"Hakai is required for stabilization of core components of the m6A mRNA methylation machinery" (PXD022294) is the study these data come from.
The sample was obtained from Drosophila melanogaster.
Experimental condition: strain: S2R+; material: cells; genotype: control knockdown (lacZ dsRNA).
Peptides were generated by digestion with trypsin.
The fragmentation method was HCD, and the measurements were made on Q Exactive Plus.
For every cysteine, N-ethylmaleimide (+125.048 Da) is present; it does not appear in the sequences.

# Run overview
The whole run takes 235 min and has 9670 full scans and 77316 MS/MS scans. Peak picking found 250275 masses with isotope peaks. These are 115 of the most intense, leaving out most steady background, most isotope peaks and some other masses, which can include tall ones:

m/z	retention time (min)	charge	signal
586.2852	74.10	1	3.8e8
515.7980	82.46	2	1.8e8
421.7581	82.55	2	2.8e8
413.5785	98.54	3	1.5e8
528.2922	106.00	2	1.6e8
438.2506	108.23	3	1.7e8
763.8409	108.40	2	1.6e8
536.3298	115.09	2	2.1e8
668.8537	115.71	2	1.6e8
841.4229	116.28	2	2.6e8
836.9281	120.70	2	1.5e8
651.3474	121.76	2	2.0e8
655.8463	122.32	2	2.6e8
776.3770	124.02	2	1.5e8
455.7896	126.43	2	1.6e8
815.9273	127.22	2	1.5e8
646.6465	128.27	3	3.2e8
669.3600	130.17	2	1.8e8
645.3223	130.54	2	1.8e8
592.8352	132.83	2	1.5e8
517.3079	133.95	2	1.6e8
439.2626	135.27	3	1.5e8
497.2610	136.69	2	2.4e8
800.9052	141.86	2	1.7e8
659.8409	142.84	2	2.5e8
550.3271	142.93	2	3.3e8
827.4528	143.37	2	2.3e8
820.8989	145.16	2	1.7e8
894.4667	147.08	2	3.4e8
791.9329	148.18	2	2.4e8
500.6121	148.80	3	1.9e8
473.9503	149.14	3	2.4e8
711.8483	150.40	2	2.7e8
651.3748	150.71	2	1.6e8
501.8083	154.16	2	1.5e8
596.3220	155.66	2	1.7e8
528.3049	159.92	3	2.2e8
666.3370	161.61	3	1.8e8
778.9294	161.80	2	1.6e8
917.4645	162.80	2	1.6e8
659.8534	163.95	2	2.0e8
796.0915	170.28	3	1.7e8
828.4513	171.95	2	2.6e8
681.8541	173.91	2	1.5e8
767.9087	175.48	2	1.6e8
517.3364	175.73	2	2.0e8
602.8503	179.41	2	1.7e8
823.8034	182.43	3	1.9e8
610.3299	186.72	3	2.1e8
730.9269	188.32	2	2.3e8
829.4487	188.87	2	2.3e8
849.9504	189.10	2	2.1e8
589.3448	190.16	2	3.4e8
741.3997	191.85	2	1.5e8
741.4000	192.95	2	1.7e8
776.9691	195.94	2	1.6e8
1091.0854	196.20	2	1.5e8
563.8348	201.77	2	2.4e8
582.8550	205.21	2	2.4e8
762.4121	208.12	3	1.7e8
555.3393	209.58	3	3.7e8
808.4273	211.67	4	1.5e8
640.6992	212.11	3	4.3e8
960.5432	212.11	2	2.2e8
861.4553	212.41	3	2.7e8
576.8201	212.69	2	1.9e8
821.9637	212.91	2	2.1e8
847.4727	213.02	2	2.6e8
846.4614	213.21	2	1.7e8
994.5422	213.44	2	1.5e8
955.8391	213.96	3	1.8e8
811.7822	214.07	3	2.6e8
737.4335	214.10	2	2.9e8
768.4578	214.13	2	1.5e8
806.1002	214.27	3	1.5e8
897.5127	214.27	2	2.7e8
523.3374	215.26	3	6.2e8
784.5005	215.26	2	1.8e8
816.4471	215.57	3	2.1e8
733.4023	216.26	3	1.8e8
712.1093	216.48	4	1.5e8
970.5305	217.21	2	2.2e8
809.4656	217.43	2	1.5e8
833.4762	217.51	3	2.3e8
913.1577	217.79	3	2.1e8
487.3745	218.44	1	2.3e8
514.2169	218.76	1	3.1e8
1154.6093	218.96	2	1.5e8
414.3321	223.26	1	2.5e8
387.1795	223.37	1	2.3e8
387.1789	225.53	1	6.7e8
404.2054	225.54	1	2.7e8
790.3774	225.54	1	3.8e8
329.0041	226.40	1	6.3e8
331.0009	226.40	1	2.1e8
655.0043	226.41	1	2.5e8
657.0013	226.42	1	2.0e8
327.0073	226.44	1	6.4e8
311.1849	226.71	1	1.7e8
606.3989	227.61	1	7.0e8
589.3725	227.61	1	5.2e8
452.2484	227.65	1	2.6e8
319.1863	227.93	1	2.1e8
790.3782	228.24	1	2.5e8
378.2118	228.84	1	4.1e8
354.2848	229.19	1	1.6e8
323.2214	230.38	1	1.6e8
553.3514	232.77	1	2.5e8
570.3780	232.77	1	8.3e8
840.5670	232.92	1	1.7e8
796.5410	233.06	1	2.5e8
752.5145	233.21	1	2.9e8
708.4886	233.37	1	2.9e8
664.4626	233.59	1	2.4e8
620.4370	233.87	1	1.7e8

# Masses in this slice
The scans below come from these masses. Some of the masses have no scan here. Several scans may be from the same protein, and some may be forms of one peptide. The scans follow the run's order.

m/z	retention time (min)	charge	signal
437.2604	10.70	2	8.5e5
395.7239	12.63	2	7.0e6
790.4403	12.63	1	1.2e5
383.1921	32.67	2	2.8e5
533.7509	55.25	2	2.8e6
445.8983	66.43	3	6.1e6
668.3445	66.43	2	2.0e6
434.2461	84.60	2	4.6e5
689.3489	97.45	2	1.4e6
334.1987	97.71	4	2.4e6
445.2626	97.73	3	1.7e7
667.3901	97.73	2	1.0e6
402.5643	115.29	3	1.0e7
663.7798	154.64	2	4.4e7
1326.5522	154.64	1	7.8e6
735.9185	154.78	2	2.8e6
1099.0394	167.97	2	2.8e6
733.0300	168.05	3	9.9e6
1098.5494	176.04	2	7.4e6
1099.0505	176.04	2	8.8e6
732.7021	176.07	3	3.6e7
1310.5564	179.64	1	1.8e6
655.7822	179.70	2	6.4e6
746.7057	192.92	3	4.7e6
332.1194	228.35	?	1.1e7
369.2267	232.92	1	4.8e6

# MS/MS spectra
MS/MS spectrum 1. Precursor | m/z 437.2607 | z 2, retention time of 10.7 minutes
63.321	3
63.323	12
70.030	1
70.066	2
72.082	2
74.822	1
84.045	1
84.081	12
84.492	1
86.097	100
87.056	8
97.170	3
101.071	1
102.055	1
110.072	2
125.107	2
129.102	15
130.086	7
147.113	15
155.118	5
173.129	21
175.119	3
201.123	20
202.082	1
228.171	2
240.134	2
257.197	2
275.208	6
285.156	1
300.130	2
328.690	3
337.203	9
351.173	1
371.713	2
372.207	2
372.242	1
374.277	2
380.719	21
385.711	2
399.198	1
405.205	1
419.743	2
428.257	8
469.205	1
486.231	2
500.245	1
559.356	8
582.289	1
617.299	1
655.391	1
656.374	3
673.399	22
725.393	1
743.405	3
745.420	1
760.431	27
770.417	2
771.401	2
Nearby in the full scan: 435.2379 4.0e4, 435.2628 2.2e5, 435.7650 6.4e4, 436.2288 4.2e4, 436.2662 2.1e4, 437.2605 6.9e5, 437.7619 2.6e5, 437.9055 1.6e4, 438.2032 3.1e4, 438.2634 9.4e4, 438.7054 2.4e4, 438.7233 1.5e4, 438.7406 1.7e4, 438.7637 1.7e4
Annotated peaks: 147.113 -> y1, 275.208 -> y2, 374.277 -> y3, 559.356 -> y5, 673.399 -> y6, 337.203 -> y6 2+, 760.431 -> y7, 380.719 -> y7 2+, 201.123 -> b2, 500.245 -> b5, 129.102 -> y1-H2O, 130.086 -> y1-NH3, 257.197 -> y2-H2O, 656.374 -> y6-NH3, 328.690 -> y6-NH3 2+, 743.405 -> y7-NH3, 371.713 -> y7-H2O 2+, 372.207 -> y7-NH3 2+, 582.289 -> b6-NH3, 173.129 -> a2, 428.257 -> parent-H2O 2+, 202.082 -> int(SN), 228.171 -> int(VK), 285.156 -> int(GQV), 300.130 -> int(NGQ), 399.198 -> int(NGQV), 72.082 -> imm V, 84.045 -> imm Q-NH3, 84.081 -> imm K-NH3, 86.097 -> imm L/I, 87.056 -> imm N, 101.071 -> imm Q
Best hit: LSNGQVKK
Confidence: 0.99
Other possibilities: none

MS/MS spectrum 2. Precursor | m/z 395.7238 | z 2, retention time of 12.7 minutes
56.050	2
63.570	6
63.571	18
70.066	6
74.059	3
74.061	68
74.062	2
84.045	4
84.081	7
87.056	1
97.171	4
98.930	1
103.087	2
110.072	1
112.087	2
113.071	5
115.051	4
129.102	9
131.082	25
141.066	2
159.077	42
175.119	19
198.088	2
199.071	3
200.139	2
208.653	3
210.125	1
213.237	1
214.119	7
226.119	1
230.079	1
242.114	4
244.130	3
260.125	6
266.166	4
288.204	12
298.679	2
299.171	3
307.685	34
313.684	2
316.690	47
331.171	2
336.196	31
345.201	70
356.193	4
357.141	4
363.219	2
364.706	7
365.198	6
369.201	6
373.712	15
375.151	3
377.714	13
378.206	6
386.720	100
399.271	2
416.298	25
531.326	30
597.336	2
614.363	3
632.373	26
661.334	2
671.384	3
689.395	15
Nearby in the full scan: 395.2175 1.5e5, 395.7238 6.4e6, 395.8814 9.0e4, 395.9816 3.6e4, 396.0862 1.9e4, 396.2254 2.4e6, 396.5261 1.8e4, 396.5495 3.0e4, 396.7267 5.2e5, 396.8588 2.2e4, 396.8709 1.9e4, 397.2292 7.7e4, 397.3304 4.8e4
Annotated peaks: 175.119 -> y1, 288.204 -> y2, 416.298 -> y3, 531.326 -> y4, 266.166 -> y4 2+, 632.373 -> y5, 316.690 -> y5 2+, 689.395 -> y6, 345.201 -> y6 2+, 159.077 -> b2, 260.125 -> b3, 375.151 -> b4, 399.271 -> y3-NH3, 614.363 -> y5-H2O, 307.685 -> y5-H2O 2+, 671.384 -> y6-H2O, 336.196 -> y6-H2O 2+, 141.066 -> b2-H2O, 242.114 -> b3-H2O, 357.141 -> b4-H2O, 74.061 -> a1, 131.082 -> a2, 386.720 -> parent-H2O 2+, 244.130 -> int(DK), 84.081 -> imm K-NH3, 112.087 -> imm R-NH3
Best hit: TGTDKLR
Confidence: 0.99
Other possibilities: none

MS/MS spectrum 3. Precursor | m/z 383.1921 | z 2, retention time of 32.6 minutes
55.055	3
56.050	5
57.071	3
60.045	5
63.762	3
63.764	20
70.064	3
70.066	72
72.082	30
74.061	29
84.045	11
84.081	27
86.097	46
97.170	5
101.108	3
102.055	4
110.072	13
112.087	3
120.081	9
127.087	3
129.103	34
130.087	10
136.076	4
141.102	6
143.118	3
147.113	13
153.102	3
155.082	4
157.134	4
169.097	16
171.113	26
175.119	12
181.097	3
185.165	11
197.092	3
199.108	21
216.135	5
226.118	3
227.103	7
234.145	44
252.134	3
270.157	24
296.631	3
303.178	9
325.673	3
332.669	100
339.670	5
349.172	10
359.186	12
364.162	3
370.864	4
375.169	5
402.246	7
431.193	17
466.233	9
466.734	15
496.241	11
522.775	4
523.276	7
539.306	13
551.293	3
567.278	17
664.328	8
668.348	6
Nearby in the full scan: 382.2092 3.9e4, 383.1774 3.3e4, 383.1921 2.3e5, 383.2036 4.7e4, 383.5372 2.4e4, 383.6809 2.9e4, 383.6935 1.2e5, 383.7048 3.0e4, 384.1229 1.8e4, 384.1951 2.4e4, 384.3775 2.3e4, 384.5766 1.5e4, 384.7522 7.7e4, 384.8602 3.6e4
Annotated peaks: 147.113 -> y1, 234.145 -> y2, 349.172 -> y3, 496.241 -> y4, 567.278 -> y5, 664.328 -> y6, 332.669 -> y6 2+, 199.108 -> b2, 129.103 -> y1-H2O, 130.087 -> y1-NH3, 216.135 -> y2-H2O, 181.097 -> b2-H2O, 252.134 -> b3-H2O, 74.061 -> a1, 171.113 -> a2, 141.102 -> int(PA-CO), 169.097 -> int(PA), 431.193 -> int(PAFN[Deamidated]), 60.045 -> imm S, 70.066 -> imm P, 84.081 -> imm K-NH3, 101.108 -> imm K, 120.081 -> imm F
Best hit: TPAFN[Deamidated]SK
Confidence: 0.99
Other possibilities: none

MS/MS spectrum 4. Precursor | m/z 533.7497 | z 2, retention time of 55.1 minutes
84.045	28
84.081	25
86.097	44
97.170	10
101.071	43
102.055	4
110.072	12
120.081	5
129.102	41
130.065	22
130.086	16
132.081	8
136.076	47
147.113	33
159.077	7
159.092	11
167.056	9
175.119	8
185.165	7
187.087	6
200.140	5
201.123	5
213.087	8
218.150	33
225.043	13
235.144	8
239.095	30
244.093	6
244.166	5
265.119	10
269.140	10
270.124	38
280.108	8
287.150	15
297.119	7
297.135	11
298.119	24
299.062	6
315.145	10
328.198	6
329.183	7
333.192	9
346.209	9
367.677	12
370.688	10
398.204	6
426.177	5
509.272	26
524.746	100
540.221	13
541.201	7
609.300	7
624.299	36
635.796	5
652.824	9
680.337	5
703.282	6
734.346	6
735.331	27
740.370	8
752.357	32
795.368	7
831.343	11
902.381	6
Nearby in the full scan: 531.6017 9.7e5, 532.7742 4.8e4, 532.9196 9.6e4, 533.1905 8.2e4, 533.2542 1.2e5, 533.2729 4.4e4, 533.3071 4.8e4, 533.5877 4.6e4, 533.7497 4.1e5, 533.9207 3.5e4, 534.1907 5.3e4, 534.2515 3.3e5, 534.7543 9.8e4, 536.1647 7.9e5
Annotated peaks: 147.113 -> y1, 218.150 -> y2, 346.209 -> y3, 509.272 -> y4, 624.299 -> y5, 752.357 -> y6, 315.145 -> b2, 129.102 -> y1-H2O, 130.086 -> y1-NH3, 200.140 -> y2-H2O, 201.123 -> y2-NH3, 328.198 -> y3-H2O, 329.183 -> y3-NH3, 734.346 -> y6-H2O, 735.331 -> y6-NH3, 367.677 -> y6-H2O 2+, 297.135 -> b2-H2O, 298.119 -> b2-NH3, 426.177 -> b3-NH3, 540.221 -> b4-H2O, 541.201 -> b4-NH3, 703.282 -> b5-H2O, 831.343 -> b6-H2O, 902.381 -> b7-H2O, 101.071 -> a1, 287.150 -> a2, 524.746 -> parent-H2O 2+, 244.093 -> int(QD), 84.045 -> imm Q-NH3, 84.081 -> imm K-NH3, 136.076 -> imm Y, 159.092 -> imm W
Best hit: QWQDYQAK
Confidence: 0.99
Other possibilities: none

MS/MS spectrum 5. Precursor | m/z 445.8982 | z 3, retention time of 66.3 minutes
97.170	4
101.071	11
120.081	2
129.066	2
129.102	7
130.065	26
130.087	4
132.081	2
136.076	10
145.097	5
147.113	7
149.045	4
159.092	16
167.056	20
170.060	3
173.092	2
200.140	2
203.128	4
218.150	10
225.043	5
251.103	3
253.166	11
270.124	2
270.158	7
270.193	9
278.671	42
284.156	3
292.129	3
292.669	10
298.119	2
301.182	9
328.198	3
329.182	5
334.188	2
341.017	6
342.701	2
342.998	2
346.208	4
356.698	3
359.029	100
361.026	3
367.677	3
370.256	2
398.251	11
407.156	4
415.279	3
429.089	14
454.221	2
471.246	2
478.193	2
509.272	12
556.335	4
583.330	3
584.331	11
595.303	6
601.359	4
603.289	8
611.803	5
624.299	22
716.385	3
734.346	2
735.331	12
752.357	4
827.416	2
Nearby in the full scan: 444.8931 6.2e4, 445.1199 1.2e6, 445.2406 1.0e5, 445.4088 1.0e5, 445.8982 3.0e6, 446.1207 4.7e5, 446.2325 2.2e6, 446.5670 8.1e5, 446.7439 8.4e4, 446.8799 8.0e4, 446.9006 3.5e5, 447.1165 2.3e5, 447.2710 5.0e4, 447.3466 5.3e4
Compared with scan 4, the neutral mass is about 269.19 Da heavier. Recurring here: that scan's y1, y2, y3, y4, y5 and y6. Moved by the same mass: that scan's b2 to 584.331 (b4 here).
Annotated peaks: 147.113 -> y1, 218.150 -> y2, 346.208 -> y3, 509.272 -> y4, 624.299 -> y5, 752.357 -> y6, 611.803 -> y9 2+, 270.193 -> b2, 398.251 -> b3, 584.331 -> b4, 292.669 -> b4 2+, 356.698 -> b5 2+, 827.416 -> b6, 129.102 -> y1-H2O, 130.087 -> y1-NH3, 200.140 -> y2-H2O, 328.198 -> y3-H2O, 329.182 -> y3-NH3, 734.346 -> y6-H2O, 735.331 -> y6-NH3, 367.677 -> y6-H2O 2+, 603.289 -> y9-NH3 2+, 253.166 -> b2-NH3, 284.156 -> b4-NH3 2+, 370.256 -> a3, 556.335 -> a4, 407.156 -> int(QDY), 471.246 -> int(RQW), 478.193 -> int(DYQA), 101.071 -> imm Q, 136.076 -> imm Y, 159.092 -> imm W
Best hit: LRQWQDYQAK
Confidence: 0.99
Other possibilities: none

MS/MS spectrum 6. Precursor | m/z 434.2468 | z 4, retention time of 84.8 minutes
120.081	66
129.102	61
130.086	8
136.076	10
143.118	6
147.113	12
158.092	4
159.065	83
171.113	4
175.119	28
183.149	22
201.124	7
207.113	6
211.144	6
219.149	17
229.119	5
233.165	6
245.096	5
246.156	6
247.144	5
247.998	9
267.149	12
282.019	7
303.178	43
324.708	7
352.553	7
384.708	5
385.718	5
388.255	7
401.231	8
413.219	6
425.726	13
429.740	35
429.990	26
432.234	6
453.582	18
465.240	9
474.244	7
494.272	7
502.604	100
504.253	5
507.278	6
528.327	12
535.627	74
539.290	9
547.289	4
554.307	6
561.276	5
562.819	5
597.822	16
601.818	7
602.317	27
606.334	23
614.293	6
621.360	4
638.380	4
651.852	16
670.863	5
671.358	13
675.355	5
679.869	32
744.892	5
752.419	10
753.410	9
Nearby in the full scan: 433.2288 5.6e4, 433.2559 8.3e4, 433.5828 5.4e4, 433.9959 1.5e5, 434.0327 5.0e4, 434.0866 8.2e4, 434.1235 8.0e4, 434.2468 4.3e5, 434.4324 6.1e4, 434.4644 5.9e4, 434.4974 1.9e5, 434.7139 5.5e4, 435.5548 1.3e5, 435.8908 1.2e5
Annotated peaks: 175.119 -> y1, 303.178 -> y2, 671.358 -> y5, 384.708 -> y6 2+, 562.819 -> y9 2+, 606.334 -> y10 2+, 679.869 -> y11 2+, 453.582 -> y11 3+, 753.410 -> y12 2+, 502.604 -> y12 3+, 535.627 -> y13 3+, 158.092 -> y1-NH3, 554.307 -> y9-NH3 2+, 597.822 -> y10-NH3 2+, 670.863 -> y11-H2O 2+, 744.892 -> y12-NH3 2+, 211.144 -> b2-NH3, 429.740 -> parent-NH3 4+, 201.124 -> int(SI), 219.149 -> int(VF-CO), 247.144 -> int(VF), 120.081 -> imm F, 429.990 -> parent-NH3 4+ 13C
Best hit: KVFFSSIRPPRDQR isolated at M+1
Confidence: 0.99
Other possibilities: none

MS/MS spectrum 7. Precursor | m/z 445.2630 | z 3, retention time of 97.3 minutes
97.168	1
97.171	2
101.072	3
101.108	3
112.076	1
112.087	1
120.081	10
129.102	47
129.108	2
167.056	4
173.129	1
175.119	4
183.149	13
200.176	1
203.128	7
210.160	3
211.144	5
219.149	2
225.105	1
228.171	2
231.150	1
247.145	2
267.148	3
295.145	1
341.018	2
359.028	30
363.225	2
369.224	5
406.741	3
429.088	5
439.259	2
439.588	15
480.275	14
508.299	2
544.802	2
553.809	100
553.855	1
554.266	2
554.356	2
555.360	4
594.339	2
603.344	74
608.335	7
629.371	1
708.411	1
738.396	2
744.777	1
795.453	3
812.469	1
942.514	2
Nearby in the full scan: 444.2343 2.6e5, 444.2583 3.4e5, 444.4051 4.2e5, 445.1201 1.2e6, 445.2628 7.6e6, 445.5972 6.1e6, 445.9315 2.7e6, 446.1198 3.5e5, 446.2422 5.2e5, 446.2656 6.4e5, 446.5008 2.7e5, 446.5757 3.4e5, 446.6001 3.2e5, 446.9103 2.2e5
Annotated peaks: 175.119 -> y1, 369.224 -> y3, 363.225 -> y6 2+, 812.469 -> y7, 406.741 -> y7 2+, 480.275 -> y8 2+, 553.809 -> y9 2+, 603.344 -> y10 2+, 228.171 -> b2, 508.299 -> y4-NH3, 708.411 -> y6-NH3, 795.453 -> y7-NH3, 942.514 -> y8-NH3, 544.802 -> y9-H2O 2+, 594.339 -> y10-H2O 2+, 210.160 -> b2-H2O, 211.144 -> b2-NH3, 101.108 -> a1, 200.176 -> a2, 439.259 -> parent-H2O 3+, 439.588 -> parent-NH3 3+, 219.149 -> int(VF-CO), 247.145 -> int(VF), 267.148 -> int(FF-CO), 295.145 -> int(FF), 112.087 -> imm R-NH3, 120.081 -> imm F
Best hit: KVFFSSIRPPR
Confidence: 0.99
Other possibilities: none

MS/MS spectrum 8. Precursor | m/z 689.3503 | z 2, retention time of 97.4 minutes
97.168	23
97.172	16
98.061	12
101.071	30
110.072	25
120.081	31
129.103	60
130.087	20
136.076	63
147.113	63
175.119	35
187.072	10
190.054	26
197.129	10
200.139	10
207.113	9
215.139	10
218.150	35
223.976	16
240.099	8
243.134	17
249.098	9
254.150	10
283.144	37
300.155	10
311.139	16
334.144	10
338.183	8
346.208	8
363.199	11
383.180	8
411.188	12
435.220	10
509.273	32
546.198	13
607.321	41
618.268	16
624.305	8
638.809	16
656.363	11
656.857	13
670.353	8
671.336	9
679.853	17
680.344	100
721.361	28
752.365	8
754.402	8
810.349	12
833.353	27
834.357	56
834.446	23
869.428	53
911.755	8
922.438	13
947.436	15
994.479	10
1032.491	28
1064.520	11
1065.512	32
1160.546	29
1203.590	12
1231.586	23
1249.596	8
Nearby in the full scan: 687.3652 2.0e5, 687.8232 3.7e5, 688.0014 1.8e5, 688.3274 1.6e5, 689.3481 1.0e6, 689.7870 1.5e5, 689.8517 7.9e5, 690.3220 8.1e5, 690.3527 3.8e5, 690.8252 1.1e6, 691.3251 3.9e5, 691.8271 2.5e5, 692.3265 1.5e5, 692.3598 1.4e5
Against scan 5, this peptide measures about 42.01 Da heavier. Recurring here: that scan's y1, y2, y3, y4, y5 and y6. Shifted by that mass: that scan's b6 to 869.428.
Annotated peaks: 147.113 -> y1, 218.150 -> y2, 346.208 -> y3, 509.273 -> y4, 624.305 -> y5, 752.365 -> y6, 754.402 -> b5, 869.428 -> b6, 435.220 -> b6 2+, 1032.491 -> b7, 1160.546 -> b8, 1231.586 -> b9, 129.103 -> y1-H2O, 130.087 -> y1-NH3, 200.139 -> y2-H2O, 1203.590 -> a9, 680.344 -> parent-H2O 2+, 101.071 -> imm Q, 136.076 -> imm Y
Best hit: [Acetyl]-LRQWQDYQAK
Confidence: 0.55
Other possibilities: none

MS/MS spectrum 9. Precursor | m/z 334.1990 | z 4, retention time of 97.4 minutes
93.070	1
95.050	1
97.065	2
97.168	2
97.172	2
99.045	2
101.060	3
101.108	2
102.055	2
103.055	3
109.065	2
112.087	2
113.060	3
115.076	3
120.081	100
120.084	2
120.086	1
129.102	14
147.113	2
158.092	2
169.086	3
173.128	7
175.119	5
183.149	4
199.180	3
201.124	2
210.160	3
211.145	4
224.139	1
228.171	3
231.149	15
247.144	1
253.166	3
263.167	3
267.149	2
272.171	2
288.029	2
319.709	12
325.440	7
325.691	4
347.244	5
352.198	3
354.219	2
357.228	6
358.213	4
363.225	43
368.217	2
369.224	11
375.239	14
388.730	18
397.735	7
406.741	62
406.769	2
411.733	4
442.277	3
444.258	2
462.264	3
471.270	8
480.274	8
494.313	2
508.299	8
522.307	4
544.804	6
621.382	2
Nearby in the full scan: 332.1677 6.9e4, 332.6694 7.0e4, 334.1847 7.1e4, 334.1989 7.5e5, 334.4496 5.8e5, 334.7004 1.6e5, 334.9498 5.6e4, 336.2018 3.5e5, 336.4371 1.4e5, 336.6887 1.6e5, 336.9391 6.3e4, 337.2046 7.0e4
Same neutral mass as scan 7, at another charge and at about the same time. The peaks in common include scan 7's b2, y1, y3, y6 2+, y7 2+ and y8 2+.
Annotated peaks: 175.119 -> y1, 272.171 -> y2, 369.224 -> y3, 263.167 -> y4 2+, 319.709 -> y5 2+, 363.225 -> y6 2+, 406.741 -> y7 2+, 480.274 -> y8 2+, 228.171 -> b2, 375.239 -> b3, 522.307 -> b4, 158.092 -> y1-NH3, 352.198 -> y3-NH3, 508.299 -> y4-NH3, 621.382 -> y5-NH3, 354.219 -> y6-H2O 2+, 397.735 -> y7-H2O 2+, 471.270 -> y8-H2O 2+, 544.804 -> y9-H2O 2+, 210.160 -> b2-H2O, 211.145 -> b2-NH3, 357.228 -> b3-H2O, 358.213 -> b3-NH3, 101.108 -> a1, 347.244 -> a3, 494.313 -> a4, 173.128 -> int(SI-CO), 201.124 -> int(SI), 247.144 -> int(VF), 444.258 -> int(SSIR), 112.087 -> imm R-NH3, 120.081 -> imm F
Best hit: KVFFSSIRPPR
Confidence: 0.99
Other possibilities: none

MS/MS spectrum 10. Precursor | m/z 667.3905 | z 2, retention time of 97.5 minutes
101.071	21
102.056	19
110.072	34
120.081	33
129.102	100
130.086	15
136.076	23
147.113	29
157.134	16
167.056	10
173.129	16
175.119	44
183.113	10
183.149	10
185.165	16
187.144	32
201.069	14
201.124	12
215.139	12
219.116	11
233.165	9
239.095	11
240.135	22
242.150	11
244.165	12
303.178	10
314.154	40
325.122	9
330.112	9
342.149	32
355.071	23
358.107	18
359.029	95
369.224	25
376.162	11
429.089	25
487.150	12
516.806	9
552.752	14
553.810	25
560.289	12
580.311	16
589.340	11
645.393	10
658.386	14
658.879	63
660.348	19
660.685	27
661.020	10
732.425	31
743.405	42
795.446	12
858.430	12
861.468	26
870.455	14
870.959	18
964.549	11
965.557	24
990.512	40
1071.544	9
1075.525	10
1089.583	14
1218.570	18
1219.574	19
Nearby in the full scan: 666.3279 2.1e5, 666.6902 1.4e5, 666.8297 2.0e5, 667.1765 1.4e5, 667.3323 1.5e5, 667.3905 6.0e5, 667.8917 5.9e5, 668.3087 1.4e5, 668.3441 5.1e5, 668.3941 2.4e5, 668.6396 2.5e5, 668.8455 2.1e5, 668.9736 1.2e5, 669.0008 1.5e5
The same neutral mass as scan 7, at another charge and at about the same time. Shared peaks include scan 7's y1, y3 and y9 2+.
Annotated peaks: 175.119 -> y1, 369.224 -> y3, 553.810 -> y9 2+, 965.557 -> b8, 795.446 -> y7-NH3, 1089.583 -> y9-NH3, 658.386 -> parent-H2O 2+, 658.879 -> parent-NH3 2+, 120.081 -> imm F
Best hit: KVFFSSIRPPR
Confidence: 0.90
Other possibilities: none

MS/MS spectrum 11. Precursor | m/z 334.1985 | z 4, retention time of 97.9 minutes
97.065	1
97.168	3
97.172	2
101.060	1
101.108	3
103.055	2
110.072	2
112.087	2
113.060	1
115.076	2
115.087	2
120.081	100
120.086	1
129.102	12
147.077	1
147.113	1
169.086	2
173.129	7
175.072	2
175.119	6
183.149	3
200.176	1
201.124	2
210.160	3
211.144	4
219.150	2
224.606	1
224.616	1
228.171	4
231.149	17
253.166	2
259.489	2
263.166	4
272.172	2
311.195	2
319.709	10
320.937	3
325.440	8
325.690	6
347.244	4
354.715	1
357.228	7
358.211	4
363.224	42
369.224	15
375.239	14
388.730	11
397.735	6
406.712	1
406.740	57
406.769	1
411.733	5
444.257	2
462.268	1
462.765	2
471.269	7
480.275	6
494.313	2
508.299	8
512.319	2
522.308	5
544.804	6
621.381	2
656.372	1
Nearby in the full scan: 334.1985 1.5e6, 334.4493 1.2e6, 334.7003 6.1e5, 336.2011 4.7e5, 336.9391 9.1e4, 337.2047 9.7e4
Same precursor as scan 9 and at about the same time. Recurring here: that scan's y1, y2, y3, y4 2+, y5 2+, y6 2+, y7 2+ and y8 2+.
Annotated peaks: 175.119 -> y1, 272.172 -> y2, 369.224 -> y3, 263.166 -> y4 2+, 319.709 -> y5 2+, 363.224 -> y6 2+, 406.740 -> y7 2+, 480.275 -> y8 2+, 228.171 -> b2, 375.239 -> b3, 522.308 -> b4, 508.299 -> y4-NH3, 621.381 -> y5-NH3, 311.195 -> y5-NH3 2+, 354.715 -> y6-NH3 2+, 397.735 -> y7-H2O 2+, 471.269 -> y8-H2O 2+, 544.804 -> y9-H2O 2+, 210.160 -> b2-H2O, 211.144 -> b2-NH3, 357.228 -> b3-H2O, 358.211 -> b3-NH3, 101.108 -> a1, 200.176 -> a2, 347.244 -> a3, 494.313 -> a4, 147.077 -> int(SS-CO), 173.129 -> int(SI-CO), 175.072 -> int(SS), 201.124 -> int(SI), 444.257 -> int(SSIR), 112.087 -> imm R-NH3, 120.081 -> imm F
Best hit: KVFFSSIRPPR
Confidence: 0.99
Other possibilities: none

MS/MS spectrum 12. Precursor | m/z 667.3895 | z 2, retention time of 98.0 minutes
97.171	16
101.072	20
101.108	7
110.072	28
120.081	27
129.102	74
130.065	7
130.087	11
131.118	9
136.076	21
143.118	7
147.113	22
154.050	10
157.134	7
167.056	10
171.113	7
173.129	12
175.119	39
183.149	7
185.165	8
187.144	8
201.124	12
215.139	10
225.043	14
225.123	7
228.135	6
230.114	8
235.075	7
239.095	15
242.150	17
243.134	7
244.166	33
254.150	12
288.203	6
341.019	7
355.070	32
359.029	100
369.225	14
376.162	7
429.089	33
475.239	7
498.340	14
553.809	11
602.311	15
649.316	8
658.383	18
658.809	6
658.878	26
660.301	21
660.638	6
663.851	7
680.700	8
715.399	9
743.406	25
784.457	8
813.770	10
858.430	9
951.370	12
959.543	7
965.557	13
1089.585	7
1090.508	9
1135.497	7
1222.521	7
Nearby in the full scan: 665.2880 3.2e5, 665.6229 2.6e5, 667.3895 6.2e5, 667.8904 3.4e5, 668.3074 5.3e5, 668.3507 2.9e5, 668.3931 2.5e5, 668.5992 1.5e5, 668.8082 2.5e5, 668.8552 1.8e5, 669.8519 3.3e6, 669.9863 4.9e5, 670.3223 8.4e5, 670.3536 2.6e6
Same precursor as scan 10 and at about the same time. The peaks in common include scan 10's b8, y1, y3 and y9 2+.
Annotated peaks: 175.119 -> y1, 369.225 -> y3, 959.543 -> y8, 553.809 -> y9 2+, 965.557 -> b8, 1089.585 -> y9-NH3, 101.108 -> a1, 658.383 -> parent-H2O 2+, 658.878 -> parent-NH3 2+, 120.081 -> imm F
Best hit: KVFFSSIRPPR
Confidence: 0.90
Other possibilities: none

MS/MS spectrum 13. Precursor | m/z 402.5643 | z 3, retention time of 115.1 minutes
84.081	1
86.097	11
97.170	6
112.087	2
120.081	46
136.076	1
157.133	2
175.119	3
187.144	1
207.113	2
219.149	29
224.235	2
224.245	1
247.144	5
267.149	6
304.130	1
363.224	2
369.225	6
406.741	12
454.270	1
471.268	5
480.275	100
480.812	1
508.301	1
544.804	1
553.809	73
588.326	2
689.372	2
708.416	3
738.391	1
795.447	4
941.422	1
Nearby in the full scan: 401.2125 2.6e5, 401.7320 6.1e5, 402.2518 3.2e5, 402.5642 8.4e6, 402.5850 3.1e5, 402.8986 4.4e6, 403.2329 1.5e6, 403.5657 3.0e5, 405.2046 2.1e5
Relative to scan 12, the neutral mass is about 128.09 Da lighter. The peaks in common include that scan's y1, y3 and y9 2+.
Annotated peaks: 175.119 -> y1, 369.225 -> y3, 363.224 -> y6 2+, 406.741 -> y7 2+, 480.275 -> y8 2+, 553.809 -> y9 2+, 247.144 -> b2, 508.301 -> y4-NH3, 708.416 -> y6-NH3, 795.447 -> y7-NH3, 471.268 -> y8-H2O 2+, 544.804 -> y9-H2O 2+, 219.149 -> a2, 86.097 -> imm L/I, 112.087 -> imm R-NH3, 120.081 -> imm F
Best hit: VFFSSIRPPR
Confidence: 0.99
Other possibilities: none

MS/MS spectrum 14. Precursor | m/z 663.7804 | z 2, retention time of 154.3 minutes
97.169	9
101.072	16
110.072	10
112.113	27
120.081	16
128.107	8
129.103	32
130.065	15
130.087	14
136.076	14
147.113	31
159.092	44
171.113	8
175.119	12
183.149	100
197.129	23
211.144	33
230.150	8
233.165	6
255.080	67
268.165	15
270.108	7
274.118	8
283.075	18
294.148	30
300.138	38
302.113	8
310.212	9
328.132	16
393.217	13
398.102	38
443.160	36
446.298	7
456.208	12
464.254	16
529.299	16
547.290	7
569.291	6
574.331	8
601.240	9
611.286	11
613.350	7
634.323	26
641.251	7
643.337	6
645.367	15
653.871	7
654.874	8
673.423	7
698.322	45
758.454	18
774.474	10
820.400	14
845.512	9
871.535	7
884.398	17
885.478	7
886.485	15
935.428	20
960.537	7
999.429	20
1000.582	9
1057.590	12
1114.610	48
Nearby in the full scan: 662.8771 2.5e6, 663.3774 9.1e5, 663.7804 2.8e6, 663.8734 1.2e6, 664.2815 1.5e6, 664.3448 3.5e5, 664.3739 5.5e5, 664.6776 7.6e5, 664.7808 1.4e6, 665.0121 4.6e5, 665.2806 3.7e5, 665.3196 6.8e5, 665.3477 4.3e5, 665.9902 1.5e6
Annotated peaks: 147.113 -> y1, 294.148 -> y2, 393.217 -> y3, 464.254 -> y4, 611.286 -> y5, 698.322 -> y6, 884.398 -> y7, 999.429 -> y8, 328.132 -> b2, 443.160 -> b3, 129.103 -> y1-H2O, 130.087 -> y1-NH3, 230.150 -> y2-CH4SO, 547.290 -> y5-CH4SO, 634.323 -> y6-CH4SO, 820.400 -> y7-CH4SO, 935.428 -> y8-CH4SO, 300.138 -> a2, 159.092 -> imm W
Best hit: CVDWSM[Oxidation]AVM[Oxidation]K
Confidence: 0.99
Other possibilities: none

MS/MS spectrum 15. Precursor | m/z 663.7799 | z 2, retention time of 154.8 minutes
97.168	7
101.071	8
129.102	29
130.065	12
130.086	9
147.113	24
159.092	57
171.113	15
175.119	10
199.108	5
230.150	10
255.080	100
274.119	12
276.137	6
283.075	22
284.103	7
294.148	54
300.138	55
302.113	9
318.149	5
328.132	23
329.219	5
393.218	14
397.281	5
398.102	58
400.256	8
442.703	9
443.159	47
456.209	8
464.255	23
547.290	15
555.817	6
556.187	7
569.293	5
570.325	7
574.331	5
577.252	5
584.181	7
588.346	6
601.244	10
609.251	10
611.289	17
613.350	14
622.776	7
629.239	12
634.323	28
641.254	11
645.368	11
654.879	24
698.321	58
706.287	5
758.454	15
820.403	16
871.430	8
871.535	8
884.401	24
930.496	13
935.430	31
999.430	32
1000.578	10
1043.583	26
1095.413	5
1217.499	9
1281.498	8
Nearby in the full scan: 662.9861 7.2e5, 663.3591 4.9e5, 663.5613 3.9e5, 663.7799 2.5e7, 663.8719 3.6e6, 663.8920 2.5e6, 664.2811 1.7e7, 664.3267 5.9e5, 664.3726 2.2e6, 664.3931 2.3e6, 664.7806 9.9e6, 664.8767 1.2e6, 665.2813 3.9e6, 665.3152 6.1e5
Same precursor as scan 14 and at about the same time. The peaks in common include that scan's y1, y2, y3, y4, y5, y6, y7 and y8.
Annotated peaks: 147.113 -> y1, 294.148 -> y2, 393.218 -> y3, 464.255 -> y4, 611.289 -> y5, 698.321 -> y6, 884.401 -> y7, 442.703 -> y7 2+, 999.430 -> y8, 328.132 -> b2, 443.159 -> b3, 629.239 -> b4, 129.102 -> y1-H2O, 130.086 -> y1-NH3, 230.150 -> y2-CH4SO, 276.137 -> y2-H2O, 329.219 -> y3-CH4SO, 400.256 -> y4-CH4SO, 547.290 -> y5-CH4SO, 634.323 -> y6-CH4SO, 820.403 -> y7-CH4SO, 935.430 -> y8-CH4SO, 300.138 -> a2, 601.244 -> a4, 171.113 -> int(AV), 274.119 -> int(WS), 302.113 -> int(DW), 318.149 -> int(M[Oxidation]AV), 159.092 -> imm W
Best hit: CVDWSM[Oxidation]AVM[Oxidation]K
Confidence: 0.99
Other possibilities: none

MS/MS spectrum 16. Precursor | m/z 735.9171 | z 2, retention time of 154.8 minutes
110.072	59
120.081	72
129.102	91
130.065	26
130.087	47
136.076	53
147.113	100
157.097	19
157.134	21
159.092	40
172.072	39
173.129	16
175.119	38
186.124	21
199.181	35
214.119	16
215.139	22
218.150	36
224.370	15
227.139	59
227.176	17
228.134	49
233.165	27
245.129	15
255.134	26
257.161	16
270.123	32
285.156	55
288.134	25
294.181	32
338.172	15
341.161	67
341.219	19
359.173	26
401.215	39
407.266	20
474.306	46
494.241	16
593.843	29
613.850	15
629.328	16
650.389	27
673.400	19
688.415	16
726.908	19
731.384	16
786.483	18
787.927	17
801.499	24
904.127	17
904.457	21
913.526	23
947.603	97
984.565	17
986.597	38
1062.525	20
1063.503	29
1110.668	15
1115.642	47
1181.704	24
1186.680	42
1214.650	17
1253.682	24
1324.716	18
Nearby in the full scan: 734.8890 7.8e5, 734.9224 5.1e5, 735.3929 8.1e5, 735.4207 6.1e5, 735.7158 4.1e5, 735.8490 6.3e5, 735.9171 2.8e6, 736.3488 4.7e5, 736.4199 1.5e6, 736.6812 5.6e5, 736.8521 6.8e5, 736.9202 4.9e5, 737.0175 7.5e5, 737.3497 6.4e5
Annotated peaks: 147.113 -> y1, 218.150 -> y2, 673.400 -> y6, 786.483 -> y7, 986.597 -> y9, 1115.642 -> y10, 1186.680 -> y11, 593.843 -> y11 2+, 650.389 -> y12 2+, 172.072 -> b2, 285.156 -> b3, 1253.682 -> b12, 1324.716 -> b13, 129.102 -> y1-H2O, 130.087 -> y1-NH3, 257.161 -> a3, 726.908 -> parent-H2O 2+
Best hit: GNIAESLLREGLAK
Confidence: 0.99
Other possibilities: none

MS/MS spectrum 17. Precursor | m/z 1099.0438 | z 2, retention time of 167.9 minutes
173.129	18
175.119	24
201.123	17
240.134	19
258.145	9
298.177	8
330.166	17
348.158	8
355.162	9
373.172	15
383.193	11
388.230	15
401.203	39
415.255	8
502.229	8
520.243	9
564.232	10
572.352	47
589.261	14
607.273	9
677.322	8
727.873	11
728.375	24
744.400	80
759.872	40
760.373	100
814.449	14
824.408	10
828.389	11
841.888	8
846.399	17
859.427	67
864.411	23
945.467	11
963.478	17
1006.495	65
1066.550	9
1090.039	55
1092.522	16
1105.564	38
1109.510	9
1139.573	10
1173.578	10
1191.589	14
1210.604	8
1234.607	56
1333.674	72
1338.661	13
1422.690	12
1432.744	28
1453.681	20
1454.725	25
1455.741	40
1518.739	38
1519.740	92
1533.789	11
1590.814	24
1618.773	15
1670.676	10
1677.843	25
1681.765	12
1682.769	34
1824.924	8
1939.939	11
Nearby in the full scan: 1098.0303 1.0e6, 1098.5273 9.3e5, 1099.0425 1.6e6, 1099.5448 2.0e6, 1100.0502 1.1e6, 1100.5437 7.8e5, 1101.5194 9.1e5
Annotated peaks: 175.119 -> y1, 388.230 -> y3, 572.352 -> y5, 744.400 -> y7, 859.427 -> y8, 1006.495 -> y9, 1105.564 -> y10, 1234.607 -> y11, 1333.674 -> y12, 1432.744 -> y13, 1533.789 -> y14, 1590.814 -> y15, 1677.843 -> y16, 1824.924 -> y17, 1939.939 -> y18, 258.145 -> b2, 373.172 -> b3, 520.243 -> b4, 607.273 -> b5, 864.411 -> b8, 963.478 -> b9, 1092.522 -> b10, 1191.589 -> b11, 1338.661 -> b12, 1453.681 -> b13, 240.134 -> b2-H2O, 355.162 -> b3-H2O, 502.229 -> b4-H2O, 589.261 -> b5-H2O, 846.399 -> b8-H2O, 945.467 -> b9-H2O, 1173.578 -> b11-H2O, 1090.039 -> parent-H2O 2+, 173.129 -> int(TV-CO), 201.123 -> int(TV)
Best hit: EKDFSGTVVEVFN[Deamidated]GDAINVR
Confidence: 0.99
Other possibilities: none

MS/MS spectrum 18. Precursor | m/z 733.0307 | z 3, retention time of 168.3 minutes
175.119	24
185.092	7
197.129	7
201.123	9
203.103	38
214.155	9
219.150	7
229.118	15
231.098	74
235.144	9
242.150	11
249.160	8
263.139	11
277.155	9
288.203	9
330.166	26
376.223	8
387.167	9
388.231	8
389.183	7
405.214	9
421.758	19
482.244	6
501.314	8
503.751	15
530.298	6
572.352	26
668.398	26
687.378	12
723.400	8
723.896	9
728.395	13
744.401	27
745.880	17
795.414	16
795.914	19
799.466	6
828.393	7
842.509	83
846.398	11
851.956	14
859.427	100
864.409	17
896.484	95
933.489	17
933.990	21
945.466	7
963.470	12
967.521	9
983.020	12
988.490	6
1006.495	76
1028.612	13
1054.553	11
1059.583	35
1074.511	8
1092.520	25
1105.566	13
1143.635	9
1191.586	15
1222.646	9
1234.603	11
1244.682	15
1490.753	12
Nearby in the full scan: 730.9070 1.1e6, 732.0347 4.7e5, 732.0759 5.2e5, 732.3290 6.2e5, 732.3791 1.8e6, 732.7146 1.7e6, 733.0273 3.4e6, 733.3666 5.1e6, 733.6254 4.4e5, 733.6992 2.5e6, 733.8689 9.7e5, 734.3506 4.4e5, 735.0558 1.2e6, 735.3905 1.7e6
Same neutral mass as scan 17, at another charge and at about the same time. The peaks in common include that scan's y1, y3, y5, y7, y8, y9, y10 and y11.
Annotated peaks: 175.119 -> y1, 388.231 -> y3, 501.314 -> y4, 572.352 -> y5, 687.378 -> y6, 744.401 -> y7, 859.427 -> y8, 1006.495 -> y9, 503.751 -> y9 2+, 1105.566 -> y10, 1234.603 -> y11, 795.914 -> y15 2+, 864.409 -> b8, 963.470 -> b9, 482.244 -> b9 2+, 1092.520 -> b10, 1191.586 -> b11, 988.490 -> y9-H2O, 846.398 -> b8-H2O, 945.466 -> b9-H2O, 1074.511 -> b10-H2O
Best hit: EKDFSGTVVEVFN[Deamidated]GDAINVR
Confidence: 0.99
Other possibilities: none

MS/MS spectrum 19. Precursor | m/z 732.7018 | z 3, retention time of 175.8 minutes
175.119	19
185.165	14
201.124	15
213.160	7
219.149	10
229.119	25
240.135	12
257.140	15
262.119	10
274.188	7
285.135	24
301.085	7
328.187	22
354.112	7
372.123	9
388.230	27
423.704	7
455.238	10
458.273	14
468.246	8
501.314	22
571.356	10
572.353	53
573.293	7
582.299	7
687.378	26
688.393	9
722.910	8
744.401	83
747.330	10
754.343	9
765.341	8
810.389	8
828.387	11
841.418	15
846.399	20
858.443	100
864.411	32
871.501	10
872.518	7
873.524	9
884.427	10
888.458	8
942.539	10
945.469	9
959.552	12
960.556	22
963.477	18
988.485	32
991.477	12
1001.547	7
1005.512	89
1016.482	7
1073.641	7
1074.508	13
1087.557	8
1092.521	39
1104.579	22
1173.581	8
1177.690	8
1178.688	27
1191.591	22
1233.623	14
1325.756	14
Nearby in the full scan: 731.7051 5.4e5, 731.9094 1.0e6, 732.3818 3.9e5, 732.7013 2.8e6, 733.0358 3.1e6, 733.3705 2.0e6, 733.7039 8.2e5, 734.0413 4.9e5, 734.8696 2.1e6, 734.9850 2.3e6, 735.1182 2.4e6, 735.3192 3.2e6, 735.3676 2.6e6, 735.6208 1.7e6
Compared with scan 18, this peptide measures about 0.99 Da lighter. Recurring here: scan 18's b10, b11, y1, y3, y4, y5, y6 and y7. Shifted by that mass: scan 18's y8 to 858.443, y9 to 1005.512, y10 to 1104.579, y11 to 1233.623.
Annotated peaks: 175.119 -> y1, 274.188 -> y2, 388.230 -> y3, 501.314 -> y4, 572.353 -> y5, 687.378 -> y6, 744.401 -> y7, 858.443 -> y8, 1005.512 -> y9, 1104.579 -> y10, 1233.623 -> y11, 765.341 -> b7, 864.411 -> b8, 963.477 -> b9, 1092.521 -> b10, 1191.591 -> b11, 841.418 -> y8-NH3, 988.485 -> y9-NH3, 1087.557 -> y10-NH3, 240.135 -> b2-H2O, 747.330 -> b7-H2O, 846.399 -> b8-H2O, 423.704 -> b8-H2O 2+, 945.469 -> b9-H2O, 1074.508 -> b10-H2O, 1173.581 -> b11-H2O, 201.124 -> int(TV), 229.119 -> int(VE), 262.119 -> int(FN), 328.187 -> int(VVE)
Best hit: EKDFSGTVVEVFNGDAINVR
Confidence: 0.99
Other possibilities: none

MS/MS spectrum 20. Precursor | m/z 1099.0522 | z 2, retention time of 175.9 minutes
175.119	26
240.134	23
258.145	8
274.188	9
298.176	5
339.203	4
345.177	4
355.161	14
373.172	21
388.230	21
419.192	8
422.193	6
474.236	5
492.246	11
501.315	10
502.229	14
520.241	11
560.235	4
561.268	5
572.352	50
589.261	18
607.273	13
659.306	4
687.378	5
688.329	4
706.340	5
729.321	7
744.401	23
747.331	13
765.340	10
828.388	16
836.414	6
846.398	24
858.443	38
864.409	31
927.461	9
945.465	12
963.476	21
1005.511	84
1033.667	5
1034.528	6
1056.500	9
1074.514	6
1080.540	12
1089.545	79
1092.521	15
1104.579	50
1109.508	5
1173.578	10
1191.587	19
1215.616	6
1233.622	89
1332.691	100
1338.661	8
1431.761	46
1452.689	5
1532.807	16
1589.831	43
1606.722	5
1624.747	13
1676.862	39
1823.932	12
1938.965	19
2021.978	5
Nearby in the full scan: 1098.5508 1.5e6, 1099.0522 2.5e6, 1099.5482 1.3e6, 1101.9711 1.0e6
Annotated peaks: 175.119 -> y1, 274.188 -> y2, 388.230 -> y3, 501.315 -> y4, 572.352 -> y5, 687.378 -> y6, 744.401 -> y7, 858.443 -> y8, 1005.511 -> y9, 1104.579 -> y10, 1233.622 -> y11, 1332.691 -> y12, 1431.761 -> y13, 1532.807 -> y14, 1589.831 -> y15, 1676.862 -> y16, 1823.932 -> y17, 1938.965 -> y18, 258.145 -> b2, 373.172 -> b3, 520.241 -> b4, 607.273 -> b5, 765.340 -> b7, 864.409 -> b8, 963.476 -> b9, 1092.521 -> b10, 1191.587 -> b11, 1338.661 -> b12, 1452.689 -> b13, 1624.747 -> b15, 2021.978 -> b19, 1215.616 -> y11-H2O, 240.134 -> b2-H2O, 355.161 -> b3-H2O, 502.229 -> b4-H2O, 589.261 -> b5-H2O, 747.331 -> b7-H2O, 846.398 -> b8-H2O, 945.465 -> b9-H2O, 1074.514 -> b10-H2O, 1173.578 -> b11-H2O, 345.177 -> a3, 492.246 -> a4, 836.414 -> a8, 1089.545 -> parent-H2O 2+
Best hit: EKDFSGTVVEVFNGDAINVR isolated at M+1
Confidence: 0.99
Other possibilities: none

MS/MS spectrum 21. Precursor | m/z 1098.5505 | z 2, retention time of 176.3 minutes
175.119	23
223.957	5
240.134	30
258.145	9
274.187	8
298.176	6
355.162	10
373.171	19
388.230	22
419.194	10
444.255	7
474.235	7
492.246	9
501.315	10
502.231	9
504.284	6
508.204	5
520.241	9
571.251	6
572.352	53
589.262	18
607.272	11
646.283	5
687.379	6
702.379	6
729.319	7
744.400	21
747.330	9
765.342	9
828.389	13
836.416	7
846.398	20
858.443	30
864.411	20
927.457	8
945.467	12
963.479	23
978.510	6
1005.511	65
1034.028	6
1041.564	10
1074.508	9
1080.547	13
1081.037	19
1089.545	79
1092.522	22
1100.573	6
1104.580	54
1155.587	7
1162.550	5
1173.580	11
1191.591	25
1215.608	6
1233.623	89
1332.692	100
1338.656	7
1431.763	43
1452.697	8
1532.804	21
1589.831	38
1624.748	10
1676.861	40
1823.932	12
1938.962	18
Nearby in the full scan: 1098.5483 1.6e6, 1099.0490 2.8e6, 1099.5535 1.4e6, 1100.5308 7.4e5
Same neutral mass as scan 19, at another charge. The peaks in common include that scan's y4, y5, y6, y7, y8, y9, y10 and y11.
Annotated peaks: 175.119 -> y1, 274.187 -> y2, 388.230 -> y3, 501.315 -> y4, 572.352 -> y5, 687.379 -> y6, 744.400 -> y7, 858.443 -> y8, 1005.511 -> y9, 1104.580 -> y10, 1233.623 -> y11, 1332.692 -> y12, 1431.763 -> y13, 1532.804 -> y14, 1589.831 -> y15, 1676.861 -> y16, 1823.932 -> y17, 1938.962 -> y18, 1034.028 -> y19 2+, 258.145 -> b2, 373.171 -> b3, 520.241 -> b4, 607.272 -> b5, 765.342 -> b7, 864.411 -> b8, 963.479 -> b9, 1092.522 -> b10, 1191.591 -> b11, 1338.656 -> b12, 1452.697 -> b13, 1624.748 -> b15, 1215.608 -> y11-H2O, 240.134 -> b2-H2O, 355.162 -> b3-H2O, 502.231 -> b4-H2O, 589.262 -> b5-H2O, 646.283 -> b6-H2O, 747.330 -> b7-H2O, 846.398 -> b8-H2O, 945.467 -> b9-H2O, 1074.508 -> b10-H2O, 1173.580 -> b11-H2O, 492.246 -> a4, 836.416 -> a8, 1089.545 -> parent-H2O 2+
Best hit: EKDFSGTVVEVFNGDAINVR
Confidence: 0.99
Other possibilities: none

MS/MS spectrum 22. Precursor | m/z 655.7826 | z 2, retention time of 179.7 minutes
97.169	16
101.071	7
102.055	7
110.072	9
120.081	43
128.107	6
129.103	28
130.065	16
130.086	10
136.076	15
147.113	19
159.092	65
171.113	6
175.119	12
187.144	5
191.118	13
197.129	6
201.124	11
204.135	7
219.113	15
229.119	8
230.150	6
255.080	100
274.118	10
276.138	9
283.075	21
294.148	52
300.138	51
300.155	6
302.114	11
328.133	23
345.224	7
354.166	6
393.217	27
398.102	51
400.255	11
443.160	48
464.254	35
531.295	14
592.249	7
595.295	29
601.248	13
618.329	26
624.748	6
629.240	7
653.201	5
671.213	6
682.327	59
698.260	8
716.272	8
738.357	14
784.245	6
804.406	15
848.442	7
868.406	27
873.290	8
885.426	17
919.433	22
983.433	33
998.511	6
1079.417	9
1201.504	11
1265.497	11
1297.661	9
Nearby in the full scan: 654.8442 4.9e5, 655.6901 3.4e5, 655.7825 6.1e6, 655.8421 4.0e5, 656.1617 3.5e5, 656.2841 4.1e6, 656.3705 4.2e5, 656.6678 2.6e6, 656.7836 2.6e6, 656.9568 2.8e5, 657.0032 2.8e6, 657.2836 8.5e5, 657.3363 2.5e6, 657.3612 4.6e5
Against scan 15, this peptide measures about 15.99 Da lighter. Recurring here: scan 15's b2, b3, b4, y1, y2, y3 and y4. Moved by the same mass: scan 15's y5 to 595.295, y6 to 682.327, y7 to 868.406, y8 to 983.433.
Annotated peaks: 147.113 -> y1, 294.148 -> y2, 393.217 -> y3, 464.254 -> y4, 595.295 -> y5, 682.327 -> y6, 868.406 -> y7, 983.433 -> y8, 328.133 -> b2, 443.160 -> b3, 629.240 -> b4, 716.272 -> b5, 129.103 -> y1-H2O, 130.086 -> y1-NH3, 230.150 -> y2-CH4SO, 276.138 -> y2-H2O, 400.255 -> y4-CH4SO, 531.295 -> y5-CH4SO, 618.329 -> y6-CH4SO, 804.406 -> y7-CH4SO, 919.433 -> y8-CH4SO, 698.260 -> b5-H2O, 300.138 -> a2, 601.248 -> a4, 171.113 -> int(AV), 274.118 -> int(WS), 302.114 -> int(DW), 159.092 -> imm W
Best hit: CVDWSMAVM[Oxidation]K
Confidence: 0.99
Other possibilities: none

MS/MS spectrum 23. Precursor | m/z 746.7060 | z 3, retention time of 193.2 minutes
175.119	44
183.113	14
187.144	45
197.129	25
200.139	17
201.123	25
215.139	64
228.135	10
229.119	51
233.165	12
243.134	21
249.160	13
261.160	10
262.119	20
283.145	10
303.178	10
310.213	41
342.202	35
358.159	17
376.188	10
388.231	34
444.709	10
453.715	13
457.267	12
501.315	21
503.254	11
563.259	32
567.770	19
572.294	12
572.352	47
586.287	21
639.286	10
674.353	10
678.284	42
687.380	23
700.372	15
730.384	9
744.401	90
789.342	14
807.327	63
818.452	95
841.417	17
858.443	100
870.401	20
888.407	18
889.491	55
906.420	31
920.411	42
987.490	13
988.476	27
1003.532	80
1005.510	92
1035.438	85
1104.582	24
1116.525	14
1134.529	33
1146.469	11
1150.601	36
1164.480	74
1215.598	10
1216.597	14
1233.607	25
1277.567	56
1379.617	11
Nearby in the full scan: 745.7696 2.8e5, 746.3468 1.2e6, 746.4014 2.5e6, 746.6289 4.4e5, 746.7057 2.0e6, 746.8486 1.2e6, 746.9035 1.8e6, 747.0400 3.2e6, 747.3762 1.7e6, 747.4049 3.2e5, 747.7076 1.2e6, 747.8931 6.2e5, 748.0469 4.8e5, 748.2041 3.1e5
Annotated peaks: 175.119 -> y1, 388.231 -> y3, 501.315 -> y4, 572.352 -> y5, 687.380 -> y6, 744.401 -> y7, 858.443 -> y8, 1005.510 -> y9, 1104.582 -> y10, 906.420 -> b8, 453.715 -> b8 2+, 503.254 -> b9 2+, 1134.529 -> b10, 567.770 -> b10 2+, 1233.607 -> b11, 841.417 -> y8-NH3, 789.342 -> b7-H2O, 888.407 -> b8-H2O, 444.709 -> b8-H2O 2+, 1116.525 -> b10-H2O, 1215.598 -> b11-H2O, 376.188 -> int(EVF), 1216.597 -> b11-H2O 13C
Best hit: [Acetyl]-EKDFSGTVVEVFNGDAINVR
Confidence: 0.30
Other possibilities: none

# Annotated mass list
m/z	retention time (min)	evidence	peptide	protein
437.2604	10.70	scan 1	LSNGQVKK	Tudor-SN
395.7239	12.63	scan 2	TGTDKLR	Tudor-SN
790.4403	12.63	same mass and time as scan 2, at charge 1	TGTDKLR	Tudor-SN
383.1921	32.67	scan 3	TPAFN[Deamidated]SK	Tudor-SN
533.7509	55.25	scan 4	QWQDYQAK	Tudor-SN
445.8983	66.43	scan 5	LRQWQDYQAK	Tudor-SN
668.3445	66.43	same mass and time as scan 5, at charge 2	LRQWQDYQAK	Tudor-SN
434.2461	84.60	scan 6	KVFFSSIRPPRDQR isolated at M+1	Tudor-SN
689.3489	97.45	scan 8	[Acetyl]-LRQWQDYQAK (uncertain)	Tudor-SN, if the peptide is right
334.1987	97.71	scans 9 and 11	KVFFSSIRPPR	Tudor-SN
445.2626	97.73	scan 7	KVFFSSIRPPR	Tudor-SN
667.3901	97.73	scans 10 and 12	KVFFSSIRPPR	Tudor-SN
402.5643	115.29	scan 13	VFFSSIRPPR	Tudor-SN
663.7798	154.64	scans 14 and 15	CVDWSM[Oxidation]AVM[Oxidation]K	Tudor-SN
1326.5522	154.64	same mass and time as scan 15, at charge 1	CVDWSM[Oxidation]AVM[Oxidation]K	Tudor-SN
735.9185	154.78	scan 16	GNIAESLLREGLAK	Tudor-SN
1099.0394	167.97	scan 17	EKDFSGTVVEVFN[Deamidated]GDAINVR	Tudor-SN
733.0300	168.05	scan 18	EKDFSGTVVEVFN[Deamidated]GDAINVR	Tudor-SN
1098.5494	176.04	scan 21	EKDFSGTVVEVFNGDAINVR	Tudor-SN
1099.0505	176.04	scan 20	EKDFSGTVVEVFNGDAINVR isolated at M+1	Tudor-SN
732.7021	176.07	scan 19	EKDFSGTVVEVFNGDAINVR	Tudor-SN
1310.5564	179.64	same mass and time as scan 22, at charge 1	CVDWSMAVM[Oxidation]K	Tudor-SN
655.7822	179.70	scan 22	CVDWSMAVM[Oxidation]K	Tudor-SN
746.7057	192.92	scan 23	[Acetyl]-EKDFSGTVVEVFNGDAINVR (only a guess)	Tudor-SN, if the peptide is right
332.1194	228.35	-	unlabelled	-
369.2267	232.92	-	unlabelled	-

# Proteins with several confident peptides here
- Scans 1, 2, 3, 4, 5, 6, 7, 9, 10, 11, 12, 13, 14, 15, 16, 17, 18, 19, 20, 21 and 22: 11 peptides of Staphylococcal nuclease domain-containing protein 1 (Tudor-SN, Q9W0S7). These scans cover residues 287-317 and 328-385 of its 926 residues. Scans 8 and 23 may belong here too.